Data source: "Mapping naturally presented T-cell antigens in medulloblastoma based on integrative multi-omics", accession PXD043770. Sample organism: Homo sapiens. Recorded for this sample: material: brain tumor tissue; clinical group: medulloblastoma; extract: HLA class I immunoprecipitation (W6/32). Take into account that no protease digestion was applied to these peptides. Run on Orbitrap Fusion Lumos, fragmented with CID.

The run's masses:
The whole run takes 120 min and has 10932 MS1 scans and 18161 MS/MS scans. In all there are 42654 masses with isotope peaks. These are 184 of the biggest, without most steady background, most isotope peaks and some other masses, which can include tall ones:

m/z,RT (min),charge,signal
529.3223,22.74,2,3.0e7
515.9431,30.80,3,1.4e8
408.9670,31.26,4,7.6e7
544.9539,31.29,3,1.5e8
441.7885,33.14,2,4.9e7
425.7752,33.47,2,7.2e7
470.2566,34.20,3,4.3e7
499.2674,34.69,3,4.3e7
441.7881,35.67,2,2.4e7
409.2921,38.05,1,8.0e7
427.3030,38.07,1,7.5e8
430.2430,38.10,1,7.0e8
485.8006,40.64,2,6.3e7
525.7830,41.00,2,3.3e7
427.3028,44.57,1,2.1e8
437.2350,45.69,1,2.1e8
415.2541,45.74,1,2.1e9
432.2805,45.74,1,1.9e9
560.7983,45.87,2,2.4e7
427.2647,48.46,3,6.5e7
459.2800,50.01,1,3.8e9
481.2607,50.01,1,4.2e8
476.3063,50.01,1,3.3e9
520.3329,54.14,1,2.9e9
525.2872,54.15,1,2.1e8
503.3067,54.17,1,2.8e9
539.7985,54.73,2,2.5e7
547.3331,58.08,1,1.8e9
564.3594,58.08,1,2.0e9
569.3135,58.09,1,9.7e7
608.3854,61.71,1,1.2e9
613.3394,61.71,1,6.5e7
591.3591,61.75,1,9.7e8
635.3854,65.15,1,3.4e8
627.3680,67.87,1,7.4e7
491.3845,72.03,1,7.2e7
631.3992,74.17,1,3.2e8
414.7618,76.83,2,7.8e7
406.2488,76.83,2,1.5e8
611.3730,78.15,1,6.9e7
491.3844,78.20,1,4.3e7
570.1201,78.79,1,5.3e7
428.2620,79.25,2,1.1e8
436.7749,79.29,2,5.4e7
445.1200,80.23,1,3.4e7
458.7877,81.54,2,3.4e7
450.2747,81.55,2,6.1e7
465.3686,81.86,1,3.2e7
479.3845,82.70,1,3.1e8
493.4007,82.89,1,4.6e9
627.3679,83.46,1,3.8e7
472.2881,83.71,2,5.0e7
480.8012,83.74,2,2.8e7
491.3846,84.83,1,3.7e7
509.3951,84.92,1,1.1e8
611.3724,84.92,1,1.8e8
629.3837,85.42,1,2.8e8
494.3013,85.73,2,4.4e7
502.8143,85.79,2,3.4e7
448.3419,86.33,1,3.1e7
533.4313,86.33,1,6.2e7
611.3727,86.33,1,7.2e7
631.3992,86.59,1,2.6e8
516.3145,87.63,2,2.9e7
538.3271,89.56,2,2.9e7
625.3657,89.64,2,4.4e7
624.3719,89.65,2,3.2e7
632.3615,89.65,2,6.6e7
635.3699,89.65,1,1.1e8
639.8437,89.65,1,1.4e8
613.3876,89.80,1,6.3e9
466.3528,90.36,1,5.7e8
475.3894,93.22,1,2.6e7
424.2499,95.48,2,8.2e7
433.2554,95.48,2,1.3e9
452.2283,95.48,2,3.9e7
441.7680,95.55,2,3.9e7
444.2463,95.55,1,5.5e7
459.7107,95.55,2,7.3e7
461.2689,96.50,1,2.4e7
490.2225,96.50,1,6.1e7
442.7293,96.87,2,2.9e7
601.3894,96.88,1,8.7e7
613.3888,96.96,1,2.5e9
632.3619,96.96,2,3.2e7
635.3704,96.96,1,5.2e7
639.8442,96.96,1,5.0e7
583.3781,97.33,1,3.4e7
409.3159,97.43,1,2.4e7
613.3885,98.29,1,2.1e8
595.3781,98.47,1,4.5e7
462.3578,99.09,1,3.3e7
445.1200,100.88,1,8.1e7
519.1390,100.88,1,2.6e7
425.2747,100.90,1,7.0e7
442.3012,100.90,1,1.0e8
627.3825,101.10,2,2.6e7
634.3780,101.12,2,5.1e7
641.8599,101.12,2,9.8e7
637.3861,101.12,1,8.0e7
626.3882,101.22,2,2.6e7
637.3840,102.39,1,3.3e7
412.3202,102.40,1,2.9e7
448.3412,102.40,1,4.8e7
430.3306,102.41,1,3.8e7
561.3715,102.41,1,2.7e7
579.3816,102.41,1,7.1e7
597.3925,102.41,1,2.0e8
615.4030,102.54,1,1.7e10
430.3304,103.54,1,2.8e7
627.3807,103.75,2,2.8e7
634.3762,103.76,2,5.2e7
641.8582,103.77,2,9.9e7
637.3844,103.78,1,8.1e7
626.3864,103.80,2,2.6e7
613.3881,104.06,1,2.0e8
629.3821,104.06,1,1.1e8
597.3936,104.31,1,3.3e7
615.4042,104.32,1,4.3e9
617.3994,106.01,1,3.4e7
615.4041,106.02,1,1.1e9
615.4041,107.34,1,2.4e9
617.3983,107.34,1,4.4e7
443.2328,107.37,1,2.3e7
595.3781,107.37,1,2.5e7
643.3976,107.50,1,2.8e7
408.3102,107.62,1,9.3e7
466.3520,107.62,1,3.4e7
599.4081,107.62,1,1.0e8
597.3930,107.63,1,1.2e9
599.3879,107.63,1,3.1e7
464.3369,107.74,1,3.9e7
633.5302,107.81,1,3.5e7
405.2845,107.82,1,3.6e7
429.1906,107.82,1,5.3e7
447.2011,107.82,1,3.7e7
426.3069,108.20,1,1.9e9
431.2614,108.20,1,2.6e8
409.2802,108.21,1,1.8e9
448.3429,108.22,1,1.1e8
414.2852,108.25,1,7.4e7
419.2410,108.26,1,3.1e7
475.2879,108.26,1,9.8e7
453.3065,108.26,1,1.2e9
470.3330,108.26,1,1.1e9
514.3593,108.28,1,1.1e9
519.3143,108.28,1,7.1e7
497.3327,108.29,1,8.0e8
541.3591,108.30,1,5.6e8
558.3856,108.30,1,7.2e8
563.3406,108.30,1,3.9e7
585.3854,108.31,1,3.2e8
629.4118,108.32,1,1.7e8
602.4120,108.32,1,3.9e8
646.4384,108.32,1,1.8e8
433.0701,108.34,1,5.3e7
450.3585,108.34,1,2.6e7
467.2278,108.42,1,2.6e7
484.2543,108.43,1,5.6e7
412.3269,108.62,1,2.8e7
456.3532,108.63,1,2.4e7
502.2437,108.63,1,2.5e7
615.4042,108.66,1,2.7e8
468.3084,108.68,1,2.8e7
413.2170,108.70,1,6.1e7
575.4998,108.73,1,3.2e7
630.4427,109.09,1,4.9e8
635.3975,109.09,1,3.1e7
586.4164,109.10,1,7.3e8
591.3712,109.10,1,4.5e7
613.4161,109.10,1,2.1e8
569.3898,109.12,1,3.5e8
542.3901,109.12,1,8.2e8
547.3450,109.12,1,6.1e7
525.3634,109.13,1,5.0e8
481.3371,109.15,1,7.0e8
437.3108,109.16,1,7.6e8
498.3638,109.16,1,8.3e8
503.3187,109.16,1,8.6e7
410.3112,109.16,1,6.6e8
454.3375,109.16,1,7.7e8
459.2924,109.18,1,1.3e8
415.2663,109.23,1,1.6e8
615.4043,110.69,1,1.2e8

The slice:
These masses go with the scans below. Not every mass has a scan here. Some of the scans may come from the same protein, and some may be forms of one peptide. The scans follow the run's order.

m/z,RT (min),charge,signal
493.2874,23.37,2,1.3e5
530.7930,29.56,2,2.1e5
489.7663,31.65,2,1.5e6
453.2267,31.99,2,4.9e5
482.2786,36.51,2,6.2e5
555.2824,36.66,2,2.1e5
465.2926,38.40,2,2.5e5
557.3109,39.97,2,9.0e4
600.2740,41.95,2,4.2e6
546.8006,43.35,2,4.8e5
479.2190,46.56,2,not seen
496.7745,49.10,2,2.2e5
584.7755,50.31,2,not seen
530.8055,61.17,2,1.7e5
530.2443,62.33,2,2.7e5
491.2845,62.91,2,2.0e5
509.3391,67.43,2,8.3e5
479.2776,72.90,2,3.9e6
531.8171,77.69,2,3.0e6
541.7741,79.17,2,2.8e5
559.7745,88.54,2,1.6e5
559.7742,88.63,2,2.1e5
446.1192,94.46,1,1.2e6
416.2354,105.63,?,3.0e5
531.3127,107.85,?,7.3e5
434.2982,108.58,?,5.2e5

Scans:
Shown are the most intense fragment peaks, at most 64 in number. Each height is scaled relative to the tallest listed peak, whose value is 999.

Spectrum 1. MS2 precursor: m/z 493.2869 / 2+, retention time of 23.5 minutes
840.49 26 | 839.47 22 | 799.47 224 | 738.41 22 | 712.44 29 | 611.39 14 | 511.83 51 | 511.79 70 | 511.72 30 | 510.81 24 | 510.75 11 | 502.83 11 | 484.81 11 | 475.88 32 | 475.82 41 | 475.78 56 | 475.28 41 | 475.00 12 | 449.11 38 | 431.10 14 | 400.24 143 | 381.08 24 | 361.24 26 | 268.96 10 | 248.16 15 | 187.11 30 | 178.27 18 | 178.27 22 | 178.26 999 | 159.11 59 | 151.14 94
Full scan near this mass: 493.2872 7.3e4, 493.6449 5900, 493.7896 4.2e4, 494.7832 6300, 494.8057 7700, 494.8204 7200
Sequences that fit: {"SVSTHLITK": "confident, 99%"}
Ions assigned:
159.11 → a2+
187.11 → b2+
248.16 → y2+
361.24 → y3+
400.24 → y7++
611.39 → y5+
712.44 → y6+
738.41 → b7+
799.47 → y7+
839.47 → b8+

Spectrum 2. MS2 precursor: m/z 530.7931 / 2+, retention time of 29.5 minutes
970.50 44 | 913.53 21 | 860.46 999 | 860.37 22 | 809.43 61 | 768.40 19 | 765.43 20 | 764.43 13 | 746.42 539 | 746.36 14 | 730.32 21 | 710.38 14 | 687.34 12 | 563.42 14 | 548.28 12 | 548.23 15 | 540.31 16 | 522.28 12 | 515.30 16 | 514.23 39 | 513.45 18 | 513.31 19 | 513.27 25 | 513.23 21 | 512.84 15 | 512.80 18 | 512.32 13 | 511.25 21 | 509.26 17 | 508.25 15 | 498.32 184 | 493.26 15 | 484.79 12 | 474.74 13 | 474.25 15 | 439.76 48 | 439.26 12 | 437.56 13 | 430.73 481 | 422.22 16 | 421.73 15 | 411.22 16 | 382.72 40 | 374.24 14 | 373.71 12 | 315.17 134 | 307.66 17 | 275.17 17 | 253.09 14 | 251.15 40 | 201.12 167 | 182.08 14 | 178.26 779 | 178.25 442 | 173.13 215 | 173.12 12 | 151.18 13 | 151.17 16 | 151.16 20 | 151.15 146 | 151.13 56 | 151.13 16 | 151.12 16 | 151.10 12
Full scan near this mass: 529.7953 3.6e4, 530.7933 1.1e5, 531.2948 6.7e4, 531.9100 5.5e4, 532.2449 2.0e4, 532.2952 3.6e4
Sequences that fit: {"TVNPQFVQK": "likely, 75%", "none of these": "unlikely, 25%"}
Ions assigned:
173.13 → a2+
201.12 → b2+
275.17 → y2+
315.17 → b3+
373.71 → y6++
374.24 → y3+
422.22 → y7-NH3++
430.73 → y7++
522.28 → prec-NH3++
687.34 → b6+
746.42 → y6+
768.40 → b7-H2O+
860.46 → y7+

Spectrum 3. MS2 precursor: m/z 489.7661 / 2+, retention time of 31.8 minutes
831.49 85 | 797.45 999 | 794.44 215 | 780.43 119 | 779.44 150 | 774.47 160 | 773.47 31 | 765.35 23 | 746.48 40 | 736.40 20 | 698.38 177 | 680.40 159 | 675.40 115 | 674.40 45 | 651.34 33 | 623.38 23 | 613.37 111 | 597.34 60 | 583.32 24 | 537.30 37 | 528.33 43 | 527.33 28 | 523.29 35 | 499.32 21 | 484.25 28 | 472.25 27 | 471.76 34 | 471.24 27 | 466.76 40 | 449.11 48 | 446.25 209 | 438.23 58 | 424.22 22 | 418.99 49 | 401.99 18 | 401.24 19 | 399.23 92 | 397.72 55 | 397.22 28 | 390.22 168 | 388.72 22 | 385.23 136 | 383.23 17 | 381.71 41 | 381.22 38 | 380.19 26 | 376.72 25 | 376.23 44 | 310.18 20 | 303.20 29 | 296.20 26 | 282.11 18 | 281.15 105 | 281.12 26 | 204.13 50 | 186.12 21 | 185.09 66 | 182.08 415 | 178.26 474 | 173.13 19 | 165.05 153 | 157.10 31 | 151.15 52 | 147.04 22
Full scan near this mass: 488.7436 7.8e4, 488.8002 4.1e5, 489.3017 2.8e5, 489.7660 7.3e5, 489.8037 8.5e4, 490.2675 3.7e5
Sequences that fit: {"SPNGKLTVY": "confident, 99%"}
Ions assigned:
157.10 → a2+
182.08 → y1+
185.09 → b2+
186.12 → int. GK
281.12 → b3-H2O+
281.15 → y2+
282.11 → b3-NH3+
388.72 → y7-H2O++
390.22 → b8-H2O++
397.22 → int. PNGK
397.72 → y7++
399.23 → b8++
446.25 → y8++
484.25 → b5+
597.34 → b6+
623.38 → y5+
680.40 → y6+
698.38 → b7+
779.44 → b8-H2O+
780.43 → b8-NH3+
794.44 → y7+
797.45 → b8+
Probable co-eluting peptide: RVSAIFVGK [z=2] - y2+ 204.13, y3+ 303.20, b5+ 527.33, b6+ 674.40, b7+ 773.47

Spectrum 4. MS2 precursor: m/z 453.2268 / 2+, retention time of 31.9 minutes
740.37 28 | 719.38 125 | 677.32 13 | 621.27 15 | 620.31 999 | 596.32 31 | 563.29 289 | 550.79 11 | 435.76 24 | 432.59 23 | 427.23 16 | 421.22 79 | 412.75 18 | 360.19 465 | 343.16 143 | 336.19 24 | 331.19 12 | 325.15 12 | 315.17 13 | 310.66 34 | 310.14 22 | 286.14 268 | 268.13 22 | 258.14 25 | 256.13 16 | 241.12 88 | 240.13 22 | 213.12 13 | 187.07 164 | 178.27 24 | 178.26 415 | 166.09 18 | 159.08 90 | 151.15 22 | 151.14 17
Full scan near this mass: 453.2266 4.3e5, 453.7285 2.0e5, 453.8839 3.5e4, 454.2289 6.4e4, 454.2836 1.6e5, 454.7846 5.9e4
Sequences that fit: {"DAVGPRSGF": "confident, 99%"}
Ions assigned:
159.08 → a2+
166.09 → y1+
187.07 → b2+
258.14 → a3+
268.13 → b3-H2O+
286.14 → b3+
310.14 → y3+
310.66 → y6++
315.17 → a4+
325.15 → b4-H2O+
343.16 → b4+
360.19 → y7++
563.29 → y5+
596.32 → b6+
620.31 → y6+
719.38 → y7+
740.37 → b8+

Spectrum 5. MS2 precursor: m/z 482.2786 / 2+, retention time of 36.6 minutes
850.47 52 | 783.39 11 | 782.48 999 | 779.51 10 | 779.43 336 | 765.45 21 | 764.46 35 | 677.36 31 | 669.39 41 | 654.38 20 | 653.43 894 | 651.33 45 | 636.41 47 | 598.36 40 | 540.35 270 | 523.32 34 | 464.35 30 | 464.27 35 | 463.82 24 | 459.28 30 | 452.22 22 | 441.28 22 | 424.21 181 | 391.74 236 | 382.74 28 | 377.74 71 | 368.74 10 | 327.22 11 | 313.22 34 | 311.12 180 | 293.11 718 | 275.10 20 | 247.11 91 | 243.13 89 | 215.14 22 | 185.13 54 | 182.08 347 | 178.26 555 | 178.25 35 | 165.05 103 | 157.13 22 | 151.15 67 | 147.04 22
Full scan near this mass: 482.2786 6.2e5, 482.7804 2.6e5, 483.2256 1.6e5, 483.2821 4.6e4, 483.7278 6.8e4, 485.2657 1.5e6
Sequences that fit: {"LAKQVIEY": "confident, 99%"}
Ions assigned:
157.13 → a2+
182.08 → y1+
185.13 → b2+
215.14 → int. IE-CO
243.13 → int. IE
293.11 → y2-H2O+
311.12 → y2+
313.22 → b3+
327.22 → b6++
382.74 → b7-H2O++
391.74 → b7++
424.21 → y3+
441.28 → b4+
523.32 → b5-NH3+
540.35 → b5+
636.41 → b6-NH3+
651.33 → y5+
653.43 → b6+
764.46 → b7-H2O+
765.45 → b7-NH3+
779.43 → y6+
782.48 → b7+
850.47 → y7+

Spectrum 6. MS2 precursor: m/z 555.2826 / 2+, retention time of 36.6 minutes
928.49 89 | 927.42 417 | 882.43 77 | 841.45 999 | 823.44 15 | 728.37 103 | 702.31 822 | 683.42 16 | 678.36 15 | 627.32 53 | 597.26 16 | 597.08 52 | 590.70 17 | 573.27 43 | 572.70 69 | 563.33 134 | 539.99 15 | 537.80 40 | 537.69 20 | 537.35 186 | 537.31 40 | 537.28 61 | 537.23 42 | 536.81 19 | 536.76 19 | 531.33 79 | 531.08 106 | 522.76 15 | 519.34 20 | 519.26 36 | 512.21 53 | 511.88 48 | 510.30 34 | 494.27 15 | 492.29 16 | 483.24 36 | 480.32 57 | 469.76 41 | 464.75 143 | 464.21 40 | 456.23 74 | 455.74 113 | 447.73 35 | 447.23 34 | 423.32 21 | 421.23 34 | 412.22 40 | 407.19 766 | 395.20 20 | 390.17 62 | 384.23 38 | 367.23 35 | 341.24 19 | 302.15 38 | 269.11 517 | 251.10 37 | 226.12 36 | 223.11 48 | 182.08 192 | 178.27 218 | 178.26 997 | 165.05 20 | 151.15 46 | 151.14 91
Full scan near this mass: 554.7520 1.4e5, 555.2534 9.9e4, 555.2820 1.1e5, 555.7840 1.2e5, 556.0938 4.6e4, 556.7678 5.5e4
Sequences that fit: {"NIRDQTISY": "confident, 98%"}
Ions assigned:
182.08 → y1+
251.10 → y2-H2O+
269.11 → y2+
384.23 → b3+
412.22 → b7-H2O++
421.23 → b7++
455.74 → b8-H2O++
456.23 → b8-NH3++
464.75 → b8++
483.24 → y4+
627.32 → b5+
728.37 → b6+
823.44 → b7-H2O+
841.45 → b7+
882.43 → y7+
928.49 → b8+

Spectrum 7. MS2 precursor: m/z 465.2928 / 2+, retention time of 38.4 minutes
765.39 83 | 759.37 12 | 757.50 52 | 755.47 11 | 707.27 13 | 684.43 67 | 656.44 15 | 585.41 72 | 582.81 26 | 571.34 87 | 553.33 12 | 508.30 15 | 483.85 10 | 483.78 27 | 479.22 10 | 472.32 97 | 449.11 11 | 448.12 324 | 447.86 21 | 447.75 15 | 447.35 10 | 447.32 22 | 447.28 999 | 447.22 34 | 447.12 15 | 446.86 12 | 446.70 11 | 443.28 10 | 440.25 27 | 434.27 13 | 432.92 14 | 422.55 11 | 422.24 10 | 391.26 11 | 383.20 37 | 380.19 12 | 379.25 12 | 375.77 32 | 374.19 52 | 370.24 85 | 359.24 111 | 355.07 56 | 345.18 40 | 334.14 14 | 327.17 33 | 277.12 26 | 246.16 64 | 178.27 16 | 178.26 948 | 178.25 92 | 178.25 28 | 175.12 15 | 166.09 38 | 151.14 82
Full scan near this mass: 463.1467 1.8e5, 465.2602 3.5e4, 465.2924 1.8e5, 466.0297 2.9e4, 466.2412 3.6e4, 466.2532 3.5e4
Sequences that fit: {"ATTAILIAR": "confident, 99%"}
Ions assigned:
175.12 → y1+
246.16 → y2+
327.17 → b4-H2O+
345.18 → b4+
359.24 → y3+
370.24 → y7-H2O++
379.25 → y7++
440.25 → b5-H2O+
472.32 → y4+
553.33 → b6-H2O+
571.34 → b6+
585.41 → y5+
656.44 → y6+
684.43 → b7+
755.47 → b8+
757.50 → y7+

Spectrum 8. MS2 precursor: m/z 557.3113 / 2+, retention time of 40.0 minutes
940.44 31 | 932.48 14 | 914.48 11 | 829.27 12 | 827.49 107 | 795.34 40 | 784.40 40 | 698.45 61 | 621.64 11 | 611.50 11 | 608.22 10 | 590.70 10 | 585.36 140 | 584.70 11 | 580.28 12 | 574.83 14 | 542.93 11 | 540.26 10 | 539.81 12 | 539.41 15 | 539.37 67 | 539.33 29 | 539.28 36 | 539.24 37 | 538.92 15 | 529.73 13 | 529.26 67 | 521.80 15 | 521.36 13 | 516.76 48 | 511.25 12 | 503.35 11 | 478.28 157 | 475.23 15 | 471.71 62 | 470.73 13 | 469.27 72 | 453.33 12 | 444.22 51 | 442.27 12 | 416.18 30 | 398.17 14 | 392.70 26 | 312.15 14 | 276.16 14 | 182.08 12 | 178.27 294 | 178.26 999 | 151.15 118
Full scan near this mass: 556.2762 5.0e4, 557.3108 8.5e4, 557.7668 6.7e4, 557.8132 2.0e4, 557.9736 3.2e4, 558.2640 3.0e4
Sequences that fit: {"SAQELPLVEK": "probable, 95%"}
Ions assigned:
276.16 → y2+
416.18 → b4+
469.27 → y8-H2O++
478.28 → y8++
511.25 → b5-H2O+
529.26 → b5+
585.36 → y5+
698.45 → y6+
827.49 → y7+

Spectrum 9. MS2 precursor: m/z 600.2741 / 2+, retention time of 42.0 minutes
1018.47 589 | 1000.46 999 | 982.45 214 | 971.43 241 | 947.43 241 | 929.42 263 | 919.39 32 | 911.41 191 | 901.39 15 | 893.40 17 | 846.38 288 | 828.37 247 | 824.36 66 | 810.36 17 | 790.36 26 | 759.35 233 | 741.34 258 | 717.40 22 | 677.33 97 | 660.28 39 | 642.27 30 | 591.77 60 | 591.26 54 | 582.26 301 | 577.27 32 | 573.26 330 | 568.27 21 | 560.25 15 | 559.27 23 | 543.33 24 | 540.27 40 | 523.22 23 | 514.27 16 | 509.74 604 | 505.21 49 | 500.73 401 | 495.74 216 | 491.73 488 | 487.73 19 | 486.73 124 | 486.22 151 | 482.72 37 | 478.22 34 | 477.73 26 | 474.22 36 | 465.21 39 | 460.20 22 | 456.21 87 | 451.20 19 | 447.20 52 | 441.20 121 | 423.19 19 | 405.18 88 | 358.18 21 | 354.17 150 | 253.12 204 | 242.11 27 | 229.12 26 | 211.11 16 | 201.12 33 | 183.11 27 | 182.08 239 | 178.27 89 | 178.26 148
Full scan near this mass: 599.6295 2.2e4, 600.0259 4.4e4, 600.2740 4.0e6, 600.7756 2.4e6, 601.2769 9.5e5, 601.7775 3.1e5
Sequences that fit: {"EVFM[Oxidation]HVSTAY": "confident, 99%"}
Ions assigned:
182.08 → y1+
201.12 → a2+
211.11 → b2-H2O+
229.12 → b2+
253.12 → y2+
354.17 → y3+
358.18 → b3-H2O+
423.19 → y4-H2O+
441.20 → y4+
465.21 → b8-H2O++
474.22 → b8++
486.22 → y8++
500.73 → b9-H2O++
505.21 → b4-H2O+
509.74 → b9++
523.22 → b4+
540.27 → y5+
591.26 → prec-H2O++
591.77 → prec-H2O++ 13C
642.27 → b5-H2O+
660.28 → b5+
677.33 → y6+
741.34 → b6-H2O+
759.35 → b6+
824.36 → y7+
828.37 → b7-H2O+
846.38 → b7+
929.42 → b8-H2O+
947.43 → b8+
971.43 → y8+
1000.46 → b9-H2O+
1018.47 → b9+

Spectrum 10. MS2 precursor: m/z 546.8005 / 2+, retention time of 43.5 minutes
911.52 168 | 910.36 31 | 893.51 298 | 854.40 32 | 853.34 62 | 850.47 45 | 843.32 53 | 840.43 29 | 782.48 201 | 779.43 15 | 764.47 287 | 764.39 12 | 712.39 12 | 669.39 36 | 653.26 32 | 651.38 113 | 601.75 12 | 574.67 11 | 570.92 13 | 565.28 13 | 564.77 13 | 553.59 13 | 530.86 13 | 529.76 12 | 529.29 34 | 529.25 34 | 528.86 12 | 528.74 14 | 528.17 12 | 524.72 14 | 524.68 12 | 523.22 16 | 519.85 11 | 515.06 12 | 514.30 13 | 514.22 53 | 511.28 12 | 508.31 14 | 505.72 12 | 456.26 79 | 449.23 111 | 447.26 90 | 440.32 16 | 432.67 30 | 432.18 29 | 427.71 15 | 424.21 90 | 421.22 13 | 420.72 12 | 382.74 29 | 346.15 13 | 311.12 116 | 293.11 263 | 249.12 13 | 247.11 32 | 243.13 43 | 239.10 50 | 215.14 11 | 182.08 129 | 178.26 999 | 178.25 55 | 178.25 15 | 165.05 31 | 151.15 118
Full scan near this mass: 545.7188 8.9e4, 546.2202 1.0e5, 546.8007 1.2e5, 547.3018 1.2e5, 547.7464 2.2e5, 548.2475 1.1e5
Compared with scan 5, the neutral mass is about 129.04 Da heavier. Shared peaks include scan 5's y1+, y2+, y3+, y6+ and y7+. Shifted by that mass, divided by the ion's charge: scan 5's b5+ to 669.39 (b6+ here), b6+ to 782.48 (b7+ here), b7+ to 911.52 (b8+ here), b7++ to 456.26 (b8++ here).
Sequences that fit: {"ELAKQVIEY": "confident, 99%"}
Ions assigned:
182.08 → y1+
215.14 → a2+
243.13 → b2+
293.11 → y2-H2O+
311.12 → y2+
382.74 → b7-H2O++
424.21 → y3+
447.26 → b8-H2O++
456.26 → b8++
651.38 → b6-H2O+
669.39 → b6+
764.47 → b7-H2O+
779.43 → y6+
782.48 → b7+
850.47 → y7+
893.51 → b8-H2O+
911.52 → b8+

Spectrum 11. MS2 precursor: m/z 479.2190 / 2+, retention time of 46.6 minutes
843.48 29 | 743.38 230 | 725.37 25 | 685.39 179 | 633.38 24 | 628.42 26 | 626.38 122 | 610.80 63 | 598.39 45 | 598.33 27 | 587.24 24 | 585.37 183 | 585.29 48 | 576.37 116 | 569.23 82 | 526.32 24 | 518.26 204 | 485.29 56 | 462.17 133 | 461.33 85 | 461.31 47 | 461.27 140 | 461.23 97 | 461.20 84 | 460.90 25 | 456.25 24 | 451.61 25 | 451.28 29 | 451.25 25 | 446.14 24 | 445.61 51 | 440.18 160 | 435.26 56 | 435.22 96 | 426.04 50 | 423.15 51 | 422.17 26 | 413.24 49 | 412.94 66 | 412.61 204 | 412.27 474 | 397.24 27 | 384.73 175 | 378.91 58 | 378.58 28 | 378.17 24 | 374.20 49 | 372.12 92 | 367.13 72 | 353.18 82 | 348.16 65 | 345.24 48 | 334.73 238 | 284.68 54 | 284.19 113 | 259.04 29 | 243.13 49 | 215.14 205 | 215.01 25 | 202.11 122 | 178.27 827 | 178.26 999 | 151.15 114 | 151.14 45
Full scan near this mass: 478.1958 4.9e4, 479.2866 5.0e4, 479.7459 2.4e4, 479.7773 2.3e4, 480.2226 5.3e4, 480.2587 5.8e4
Sequences that fit: {"EVAAFSNGY": "probable, 90%"}
Ions assigned:
353.18 → b4-H2O+
422.17 → y4-H2O+
423.15 → y4-NH3+
440.18 → y4+
518.26 → b5+
569.23 → y5-H2O+
587.24 → y5+

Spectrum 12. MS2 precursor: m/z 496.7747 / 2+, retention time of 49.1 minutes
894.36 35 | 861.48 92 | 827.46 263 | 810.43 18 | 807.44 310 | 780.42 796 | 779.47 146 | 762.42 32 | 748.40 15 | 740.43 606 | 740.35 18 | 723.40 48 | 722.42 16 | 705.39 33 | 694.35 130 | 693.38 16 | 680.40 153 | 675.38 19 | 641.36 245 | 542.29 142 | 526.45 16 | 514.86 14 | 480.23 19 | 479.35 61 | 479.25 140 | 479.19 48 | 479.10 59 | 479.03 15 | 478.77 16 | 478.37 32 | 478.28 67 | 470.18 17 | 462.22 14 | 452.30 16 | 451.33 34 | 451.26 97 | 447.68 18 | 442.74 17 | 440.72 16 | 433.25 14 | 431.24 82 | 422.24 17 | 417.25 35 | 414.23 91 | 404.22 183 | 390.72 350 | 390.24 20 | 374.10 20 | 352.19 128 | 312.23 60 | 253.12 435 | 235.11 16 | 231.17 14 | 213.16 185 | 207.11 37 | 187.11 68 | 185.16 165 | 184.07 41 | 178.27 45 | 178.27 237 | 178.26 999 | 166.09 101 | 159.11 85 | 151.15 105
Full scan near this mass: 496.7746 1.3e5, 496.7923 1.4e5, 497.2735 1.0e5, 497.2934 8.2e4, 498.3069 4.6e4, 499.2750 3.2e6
Sequences that fit: {"NGKLEVVSF": "confident, 99%"}
Ions assigned:
166.09 → y1+
235.11 → y2-H2O+
253.12 → y2+
352.19 → y3+
414.23 → b8++
433.25 → y4-H2O+
451.26 → y4+
542.29 → b5+
641.36 → b6+
693.38 → y6+
722.42 → b7-H2O+
723.40 → b7-NH3+
740.43 → b7+
810.43 → b8-NH3+
827.46 → b8+

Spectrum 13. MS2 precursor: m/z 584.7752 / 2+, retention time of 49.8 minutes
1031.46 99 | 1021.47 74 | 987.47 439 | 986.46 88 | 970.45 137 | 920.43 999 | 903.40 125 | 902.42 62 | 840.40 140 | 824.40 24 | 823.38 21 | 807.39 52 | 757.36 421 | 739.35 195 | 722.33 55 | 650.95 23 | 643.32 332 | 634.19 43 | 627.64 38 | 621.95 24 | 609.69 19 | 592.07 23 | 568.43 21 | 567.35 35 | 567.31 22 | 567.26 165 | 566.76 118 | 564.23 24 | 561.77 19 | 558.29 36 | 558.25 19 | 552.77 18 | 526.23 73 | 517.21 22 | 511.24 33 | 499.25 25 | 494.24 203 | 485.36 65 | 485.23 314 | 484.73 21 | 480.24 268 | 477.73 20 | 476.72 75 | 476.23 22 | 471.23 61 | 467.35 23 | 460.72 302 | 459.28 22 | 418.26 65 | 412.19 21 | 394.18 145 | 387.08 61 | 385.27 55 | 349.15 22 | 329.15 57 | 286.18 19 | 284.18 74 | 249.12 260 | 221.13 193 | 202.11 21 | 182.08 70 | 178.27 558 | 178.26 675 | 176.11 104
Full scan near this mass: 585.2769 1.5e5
Sequences that fit: {"FTYNGRTFY": "confident, 99%"}
Ions assigned:
182.08 → y1+
221.13 → a2+
249.12 → b2+
329.15 → y2+
394.18 → b3-H2O+
412.19 → b3+
460.72 → y7++
485.23 → b8-H2O++
494.24 → b8++
511.24 → y8++
526.23 → b4+
643.32 → y5+
722.33 → b6-NH3+
739.35 → b6+
757.36 → y6+
823.38 → b7-NH3+
840.40 → b7+
902.42 → y7-H2O+
903.40 → y7-NH3+
920.43 → y7+
970.45 → b8-NH3+
987.47 → b8+
1021.47 → y8+

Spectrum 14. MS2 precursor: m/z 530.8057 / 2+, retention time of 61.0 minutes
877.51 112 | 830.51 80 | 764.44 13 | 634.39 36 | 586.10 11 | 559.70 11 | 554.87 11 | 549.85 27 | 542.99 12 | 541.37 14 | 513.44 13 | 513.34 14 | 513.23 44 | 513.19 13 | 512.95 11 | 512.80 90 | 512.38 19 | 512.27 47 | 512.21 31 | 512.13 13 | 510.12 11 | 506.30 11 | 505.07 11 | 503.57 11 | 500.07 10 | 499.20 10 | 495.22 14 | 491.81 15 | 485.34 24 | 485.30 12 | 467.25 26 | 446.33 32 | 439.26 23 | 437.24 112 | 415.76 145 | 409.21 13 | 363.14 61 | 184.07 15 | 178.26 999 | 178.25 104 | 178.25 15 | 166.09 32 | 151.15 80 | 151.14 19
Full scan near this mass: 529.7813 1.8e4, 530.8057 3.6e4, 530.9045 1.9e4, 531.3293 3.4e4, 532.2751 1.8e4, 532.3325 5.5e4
Sequences that fit: {"ETPVKINLF": "confident, 99%"}
Ions assigned:
166.09 → y1+
409.21 → b4-H2O+
415.76 → y7++
439.26 → b8-H2O++
506.30 → y4+
634.39 → y5+
764.44 → b7-H2O+
830.51 → y7+
877.51 → b8-H2O+

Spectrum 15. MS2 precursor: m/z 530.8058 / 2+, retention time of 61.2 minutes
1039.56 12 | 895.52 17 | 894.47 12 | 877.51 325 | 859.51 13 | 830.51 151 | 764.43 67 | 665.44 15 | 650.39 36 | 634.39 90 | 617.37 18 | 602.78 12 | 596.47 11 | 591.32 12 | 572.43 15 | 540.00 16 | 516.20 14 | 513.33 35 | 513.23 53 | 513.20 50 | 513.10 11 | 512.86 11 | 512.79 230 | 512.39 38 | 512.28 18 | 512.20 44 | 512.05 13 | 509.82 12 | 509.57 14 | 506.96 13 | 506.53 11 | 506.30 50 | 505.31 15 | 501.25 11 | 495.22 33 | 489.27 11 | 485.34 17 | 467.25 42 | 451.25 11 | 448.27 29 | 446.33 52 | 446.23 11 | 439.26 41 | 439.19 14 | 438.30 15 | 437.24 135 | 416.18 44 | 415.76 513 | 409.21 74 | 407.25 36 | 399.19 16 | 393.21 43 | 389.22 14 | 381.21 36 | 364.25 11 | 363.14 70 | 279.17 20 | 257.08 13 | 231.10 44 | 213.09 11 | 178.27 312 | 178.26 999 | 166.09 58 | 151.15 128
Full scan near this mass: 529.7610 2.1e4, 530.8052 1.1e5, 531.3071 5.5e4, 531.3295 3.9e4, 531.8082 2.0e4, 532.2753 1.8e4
Same precursor as scan 14 and at about the same time. Shared peaks include that scan's y1+, y4+, y5+, y7+ and y7++.
Sequences that fit: {"ETPVKINLF": "confident, 99%"}
Ions assigned:
166.09 → y1+
213.09 → b2-H2O+
231.10 → b2+
279.17 → y2+
393.21 → y3+
407.25 → y7-NH3++
409.21 → b4-H2O+
415.76 → y7++
439.26 → b8-H2O++
448.27 → b8++
489.27 → y4-NH3+
506.30 → y4+
617.37 → y5-NH3+
634.39 → y5+
650.39 → b6-H2O+
665.44 → int. PVKINL
764.43 → b7-H2O+
830.51 → y7+
877.51 → b8-H2O+
895.52 → b8+

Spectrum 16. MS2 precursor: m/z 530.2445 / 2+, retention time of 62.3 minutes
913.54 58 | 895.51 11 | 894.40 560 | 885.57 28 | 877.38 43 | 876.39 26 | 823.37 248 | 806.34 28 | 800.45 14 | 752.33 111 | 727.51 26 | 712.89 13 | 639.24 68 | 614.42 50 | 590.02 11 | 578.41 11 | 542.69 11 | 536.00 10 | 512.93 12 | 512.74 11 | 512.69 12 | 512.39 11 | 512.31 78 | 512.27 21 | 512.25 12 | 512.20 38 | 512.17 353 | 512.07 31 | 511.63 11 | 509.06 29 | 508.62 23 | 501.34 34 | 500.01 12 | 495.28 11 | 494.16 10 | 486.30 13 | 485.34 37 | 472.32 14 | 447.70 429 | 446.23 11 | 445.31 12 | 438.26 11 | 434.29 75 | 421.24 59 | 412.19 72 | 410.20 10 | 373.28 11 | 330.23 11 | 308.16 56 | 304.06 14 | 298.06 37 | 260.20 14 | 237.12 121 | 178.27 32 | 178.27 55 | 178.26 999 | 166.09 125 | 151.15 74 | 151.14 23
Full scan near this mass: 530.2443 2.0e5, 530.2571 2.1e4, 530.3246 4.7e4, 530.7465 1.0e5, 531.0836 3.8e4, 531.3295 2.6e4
Sequences that fit: {"FM[Oxidation]NTELAAF": "confident, 99%"}
Ions assigned:
166.09 → y1+
237.12 → y2+
308.16 → y3+
421.24 → y4+
639.24 → b5+
752.33 → b6+
806.34 → b7-NH3+
823.37 → b7+
876.39 → b8-H2O+
877.38 → b8-NH3+
894.40 → b8+

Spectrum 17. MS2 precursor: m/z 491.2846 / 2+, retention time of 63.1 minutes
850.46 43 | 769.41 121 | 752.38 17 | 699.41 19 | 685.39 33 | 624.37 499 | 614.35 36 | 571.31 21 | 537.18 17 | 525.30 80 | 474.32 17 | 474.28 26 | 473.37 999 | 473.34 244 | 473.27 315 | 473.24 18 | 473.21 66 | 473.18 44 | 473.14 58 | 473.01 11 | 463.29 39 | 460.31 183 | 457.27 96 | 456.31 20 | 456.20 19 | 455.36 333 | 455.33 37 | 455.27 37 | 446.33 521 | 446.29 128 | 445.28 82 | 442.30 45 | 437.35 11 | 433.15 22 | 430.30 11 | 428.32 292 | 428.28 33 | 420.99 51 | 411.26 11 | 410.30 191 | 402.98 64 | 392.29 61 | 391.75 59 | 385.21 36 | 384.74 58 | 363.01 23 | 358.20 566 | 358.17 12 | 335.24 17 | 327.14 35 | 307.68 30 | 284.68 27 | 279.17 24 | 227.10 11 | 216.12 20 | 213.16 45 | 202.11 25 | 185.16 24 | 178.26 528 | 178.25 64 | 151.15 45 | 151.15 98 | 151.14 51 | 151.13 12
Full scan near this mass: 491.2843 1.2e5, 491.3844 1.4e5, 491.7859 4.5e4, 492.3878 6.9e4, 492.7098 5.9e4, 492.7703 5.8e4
Sequences that fit: {"VIPTNVPEL": "confident, 99%"}
Ions assigned:
185.16 → a2+
213.16 → b2+
358.20 → y3+
411.26 → b4+
457.27 → y4+
525.30 → b5+
571.31 → y5+
624.37 → b6+
752.38 → y7-NH3+
769.41 → y7+
850.46 → b8+

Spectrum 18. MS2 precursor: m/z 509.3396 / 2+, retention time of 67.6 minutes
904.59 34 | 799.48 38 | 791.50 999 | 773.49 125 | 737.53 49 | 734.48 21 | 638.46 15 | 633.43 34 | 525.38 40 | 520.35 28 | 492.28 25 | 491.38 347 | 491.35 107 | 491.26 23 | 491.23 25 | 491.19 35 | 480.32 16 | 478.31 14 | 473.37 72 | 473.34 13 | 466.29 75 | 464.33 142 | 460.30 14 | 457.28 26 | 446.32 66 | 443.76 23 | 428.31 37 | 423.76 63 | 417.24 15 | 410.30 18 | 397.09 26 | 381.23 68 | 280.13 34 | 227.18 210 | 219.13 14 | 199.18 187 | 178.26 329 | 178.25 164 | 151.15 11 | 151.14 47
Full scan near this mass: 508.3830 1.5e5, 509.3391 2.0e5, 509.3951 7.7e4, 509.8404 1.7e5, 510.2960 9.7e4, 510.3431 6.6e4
Sequences that fit: {"IIGTIFIIK": "confident, 99%"}
Ions assigned:
199.18 → a2+
227.18 → b2+
480.32 → b5-H2O+
520.35 → y4+
633.43 → y5+
734.48 → y6+
773.49 → y7-H2O+
791.50 → y7+
904.59 → y8+

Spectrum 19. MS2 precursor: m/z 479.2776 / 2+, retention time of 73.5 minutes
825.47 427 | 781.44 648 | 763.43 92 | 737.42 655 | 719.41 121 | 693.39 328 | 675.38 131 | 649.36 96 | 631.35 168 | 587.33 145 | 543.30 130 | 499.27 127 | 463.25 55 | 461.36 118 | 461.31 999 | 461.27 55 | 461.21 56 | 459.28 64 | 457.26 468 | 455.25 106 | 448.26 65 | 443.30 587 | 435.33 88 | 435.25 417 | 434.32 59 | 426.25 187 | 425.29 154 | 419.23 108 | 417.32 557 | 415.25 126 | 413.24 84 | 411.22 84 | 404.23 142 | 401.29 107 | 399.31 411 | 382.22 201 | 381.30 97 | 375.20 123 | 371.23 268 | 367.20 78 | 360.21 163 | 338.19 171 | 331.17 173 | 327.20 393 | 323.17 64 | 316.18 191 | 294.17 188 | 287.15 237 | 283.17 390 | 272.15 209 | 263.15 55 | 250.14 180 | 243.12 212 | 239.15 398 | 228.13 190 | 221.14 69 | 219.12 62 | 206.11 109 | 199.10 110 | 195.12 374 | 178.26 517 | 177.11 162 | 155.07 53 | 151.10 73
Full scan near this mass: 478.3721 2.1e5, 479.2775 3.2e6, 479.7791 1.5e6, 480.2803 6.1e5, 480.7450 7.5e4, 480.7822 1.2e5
Sequences that fit: unknown

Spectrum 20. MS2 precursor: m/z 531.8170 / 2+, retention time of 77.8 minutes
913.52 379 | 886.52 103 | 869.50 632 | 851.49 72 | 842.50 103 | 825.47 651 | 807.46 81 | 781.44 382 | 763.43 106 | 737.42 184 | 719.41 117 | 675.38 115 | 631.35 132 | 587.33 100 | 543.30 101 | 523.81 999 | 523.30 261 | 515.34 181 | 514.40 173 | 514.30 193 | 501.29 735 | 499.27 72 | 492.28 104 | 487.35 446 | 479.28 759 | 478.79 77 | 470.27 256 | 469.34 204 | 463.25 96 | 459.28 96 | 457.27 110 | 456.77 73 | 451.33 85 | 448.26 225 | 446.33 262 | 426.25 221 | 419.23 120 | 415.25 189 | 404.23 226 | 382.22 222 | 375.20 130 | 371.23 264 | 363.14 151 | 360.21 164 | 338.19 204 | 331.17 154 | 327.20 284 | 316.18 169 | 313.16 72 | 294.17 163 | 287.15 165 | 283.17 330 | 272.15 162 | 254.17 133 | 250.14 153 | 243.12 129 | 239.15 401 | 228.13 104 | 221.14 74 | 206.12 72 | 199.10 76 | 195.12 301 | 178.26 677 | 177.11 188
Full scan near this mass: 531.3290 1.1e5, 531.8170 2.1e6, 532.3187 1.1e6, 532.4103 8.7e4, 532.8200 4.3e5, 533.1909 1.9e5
Sequences that fit: no peptide assigned

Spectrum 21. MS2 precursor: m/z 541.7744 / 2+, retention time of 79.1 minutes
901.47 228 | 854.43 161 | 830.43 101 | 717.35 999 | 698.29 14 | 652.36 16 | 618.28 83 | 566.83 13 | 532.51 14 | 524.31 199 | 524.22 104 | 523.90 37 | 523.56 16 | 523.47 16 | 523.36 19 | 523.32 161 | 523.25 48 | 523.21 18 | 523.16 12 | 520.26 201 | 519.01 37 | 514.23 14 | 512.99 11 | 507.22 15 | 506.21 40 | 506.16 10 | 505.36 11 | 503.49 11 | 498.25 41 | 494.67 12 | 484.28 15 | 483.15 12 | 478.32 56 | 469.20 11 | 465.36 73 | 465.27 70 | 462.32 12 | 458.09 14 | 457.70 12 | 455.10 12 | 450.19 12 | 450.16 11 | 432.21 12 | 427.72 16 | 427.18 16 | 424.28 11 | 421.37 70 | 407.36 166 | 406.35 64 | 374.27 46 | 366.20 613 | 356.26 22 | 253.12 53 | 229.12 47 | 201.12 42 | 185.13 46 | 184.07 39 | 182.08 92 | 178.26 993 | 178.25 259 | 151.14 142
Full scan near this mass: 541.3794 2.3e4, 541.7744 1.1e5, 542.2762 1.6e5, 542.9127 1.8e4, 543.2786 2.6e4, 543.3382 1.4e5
Sequences that fit: {"DIPEYVLAY": "confident, 99%"}
Ions assigned:
182.08 → y1+
185.13 → int. LA
201.12 → a2+
229.12 → b2+
253.12 → y2+
366.20 → y3+
465.27 → y4+
618.28 → b5+
717.35 → b6+
830.43 → b7+
854.43 → y7+
901.47 → b8+

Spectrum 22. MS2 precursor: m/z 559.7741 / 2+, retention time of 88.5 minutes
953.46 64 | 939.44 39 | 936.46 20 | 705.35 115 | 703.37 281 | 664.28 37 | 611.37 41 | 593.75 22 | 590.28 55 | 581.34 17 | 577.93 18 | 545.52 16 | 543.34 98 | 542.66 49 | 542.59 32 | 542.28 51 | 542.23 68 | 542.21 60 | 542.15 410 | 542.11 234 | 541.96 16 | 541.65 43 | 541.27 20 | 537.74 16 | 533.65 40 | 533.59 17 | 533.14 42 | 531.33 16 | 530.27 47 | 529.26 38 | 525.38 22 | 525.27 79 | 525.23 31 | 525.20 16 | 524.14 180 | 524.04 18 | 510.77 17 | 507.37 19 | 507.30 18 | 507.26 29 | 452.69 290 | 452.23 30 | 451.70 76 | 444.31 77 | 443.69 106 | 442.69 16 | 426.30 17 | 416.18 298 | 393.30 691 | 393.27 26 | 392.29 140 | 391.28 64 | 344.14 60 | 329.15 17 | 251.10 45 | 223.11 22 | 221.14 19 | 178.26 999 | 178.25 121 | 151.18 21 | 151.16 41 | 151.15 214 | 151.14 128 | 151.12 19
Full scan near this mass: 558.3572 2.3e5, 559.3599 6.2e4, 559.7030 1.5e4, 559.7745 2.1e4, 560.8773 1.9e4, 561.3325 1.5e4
Sequences that fit: {"EAIFEISYF": "probable, 85%", "none of these": "unlikely, 15%"}
Ions assigned:
329.15 → y2+
416.18 → y3+
529.26 → y4+
590.28 → b5+
703.37 → b6+
953.46 → b8+

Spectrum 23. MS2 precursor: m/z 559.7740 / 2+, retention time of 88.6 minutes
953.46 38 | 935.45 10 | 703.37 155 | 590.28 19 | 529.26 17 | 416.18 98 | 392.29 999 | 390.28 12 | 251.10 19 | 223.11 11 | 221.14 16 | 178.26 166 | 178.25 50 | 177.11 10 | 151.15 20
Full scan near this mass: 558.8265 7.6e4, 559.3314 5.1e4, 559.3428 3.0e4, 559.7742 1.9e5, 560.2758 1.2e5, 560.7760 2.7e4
The same precursor as scan 22 and at about the same time. The peaks in common include that scan's b5+, b6+, b8+, y3+ and y4+.
Sequences that fit: {"EAIFEISYF": "probable, 90%"}
Ions assigned:
416.18 → y3+
529.26 → y4+
590.28 → b5+
703.37 → b6+
935.45 → b8-H2O+
953.46 → b8+

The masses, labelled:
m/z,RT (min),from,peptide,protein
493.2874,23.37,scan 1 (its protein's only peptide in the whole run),SVSTHLITK,ZNF619 (rests on one peptide)
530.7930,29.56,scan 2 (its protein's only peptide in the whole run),TVNPQFVQK (uncertain),"COPS3, if the peptide is right (rests on one peptide)"
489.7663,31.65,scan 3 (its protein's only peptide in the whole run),SPNGKLTVY,ARRB1 (rests on one peptide)
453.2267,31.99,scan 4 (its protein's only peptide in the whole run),DAVGPRSGF,ZNF276 (rests on one peptide)
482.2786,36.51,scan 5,LAKQVIEY,PSMD8
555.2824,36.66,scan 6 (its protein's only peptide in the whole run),NIRDQTISY,RPGR (rests on one peptide)
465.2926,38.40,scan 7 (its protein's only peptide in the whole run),ATTAILIAR,SERPINE2 (rests on one peptide)
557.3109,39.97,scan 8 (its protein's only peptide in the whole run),SAQELPLVEK,NFATC1 (rests on one peptide)
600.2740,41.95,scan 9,EVFM[Oxidation]HVSTAY,FAR1
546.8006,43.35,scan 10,ELAKQVIEY,PSMD8
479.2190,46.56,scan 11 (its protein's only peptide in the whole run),EVAAFSNGY,TNFRSF21 (rests on one peptide)
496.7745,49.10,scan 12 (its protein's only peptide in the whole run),NGKLEVVSF,ATAD2B (rests on one peptide)
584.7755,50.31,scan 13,FTYNGRTFY,FN1
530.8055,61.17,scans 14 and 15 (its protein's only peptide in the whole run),ETPVKINLF,RPE65 (rests on one peptide)
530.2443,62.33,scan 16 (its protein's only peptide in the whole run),FM[Oxidation]NTELAAF,S100A11 (rests on one peptide)
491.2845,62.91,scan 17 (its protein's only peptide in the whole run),VIPTNVPEL,MEN1 (rests on one peptide)
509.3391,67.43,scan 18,IIGTIFIIK,HLA-DRA
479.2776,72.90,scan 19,"likely a PEG-type polymer or detergent, in a series with steps of C2H4O",-
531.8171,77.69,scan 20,"likely a PEG-type polymer or detergent, in a series with steps of C2H4O",-
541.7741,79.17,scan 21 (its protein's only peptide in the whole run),DIPEYVLAY,CSTF3 (rests on one peptide)
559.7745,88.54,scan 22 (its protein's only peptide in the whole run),EAIFEISYF,SIRT2 (rests on one peptide)
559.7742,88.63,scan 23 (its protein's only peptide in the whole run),EAIFEISYF,SIRT2 (rests on one peptide)
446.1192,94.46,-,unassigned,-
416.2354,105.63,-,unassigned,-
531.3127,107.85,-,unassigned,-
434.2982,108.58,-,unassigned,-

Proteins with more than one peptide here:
- Scans 5 and 10: 2 peptides of 26S proteasome non-ATPase regulatory subunit 8 (PSMD8, P48556). These scans cover residues 334-342 of its 350 residues.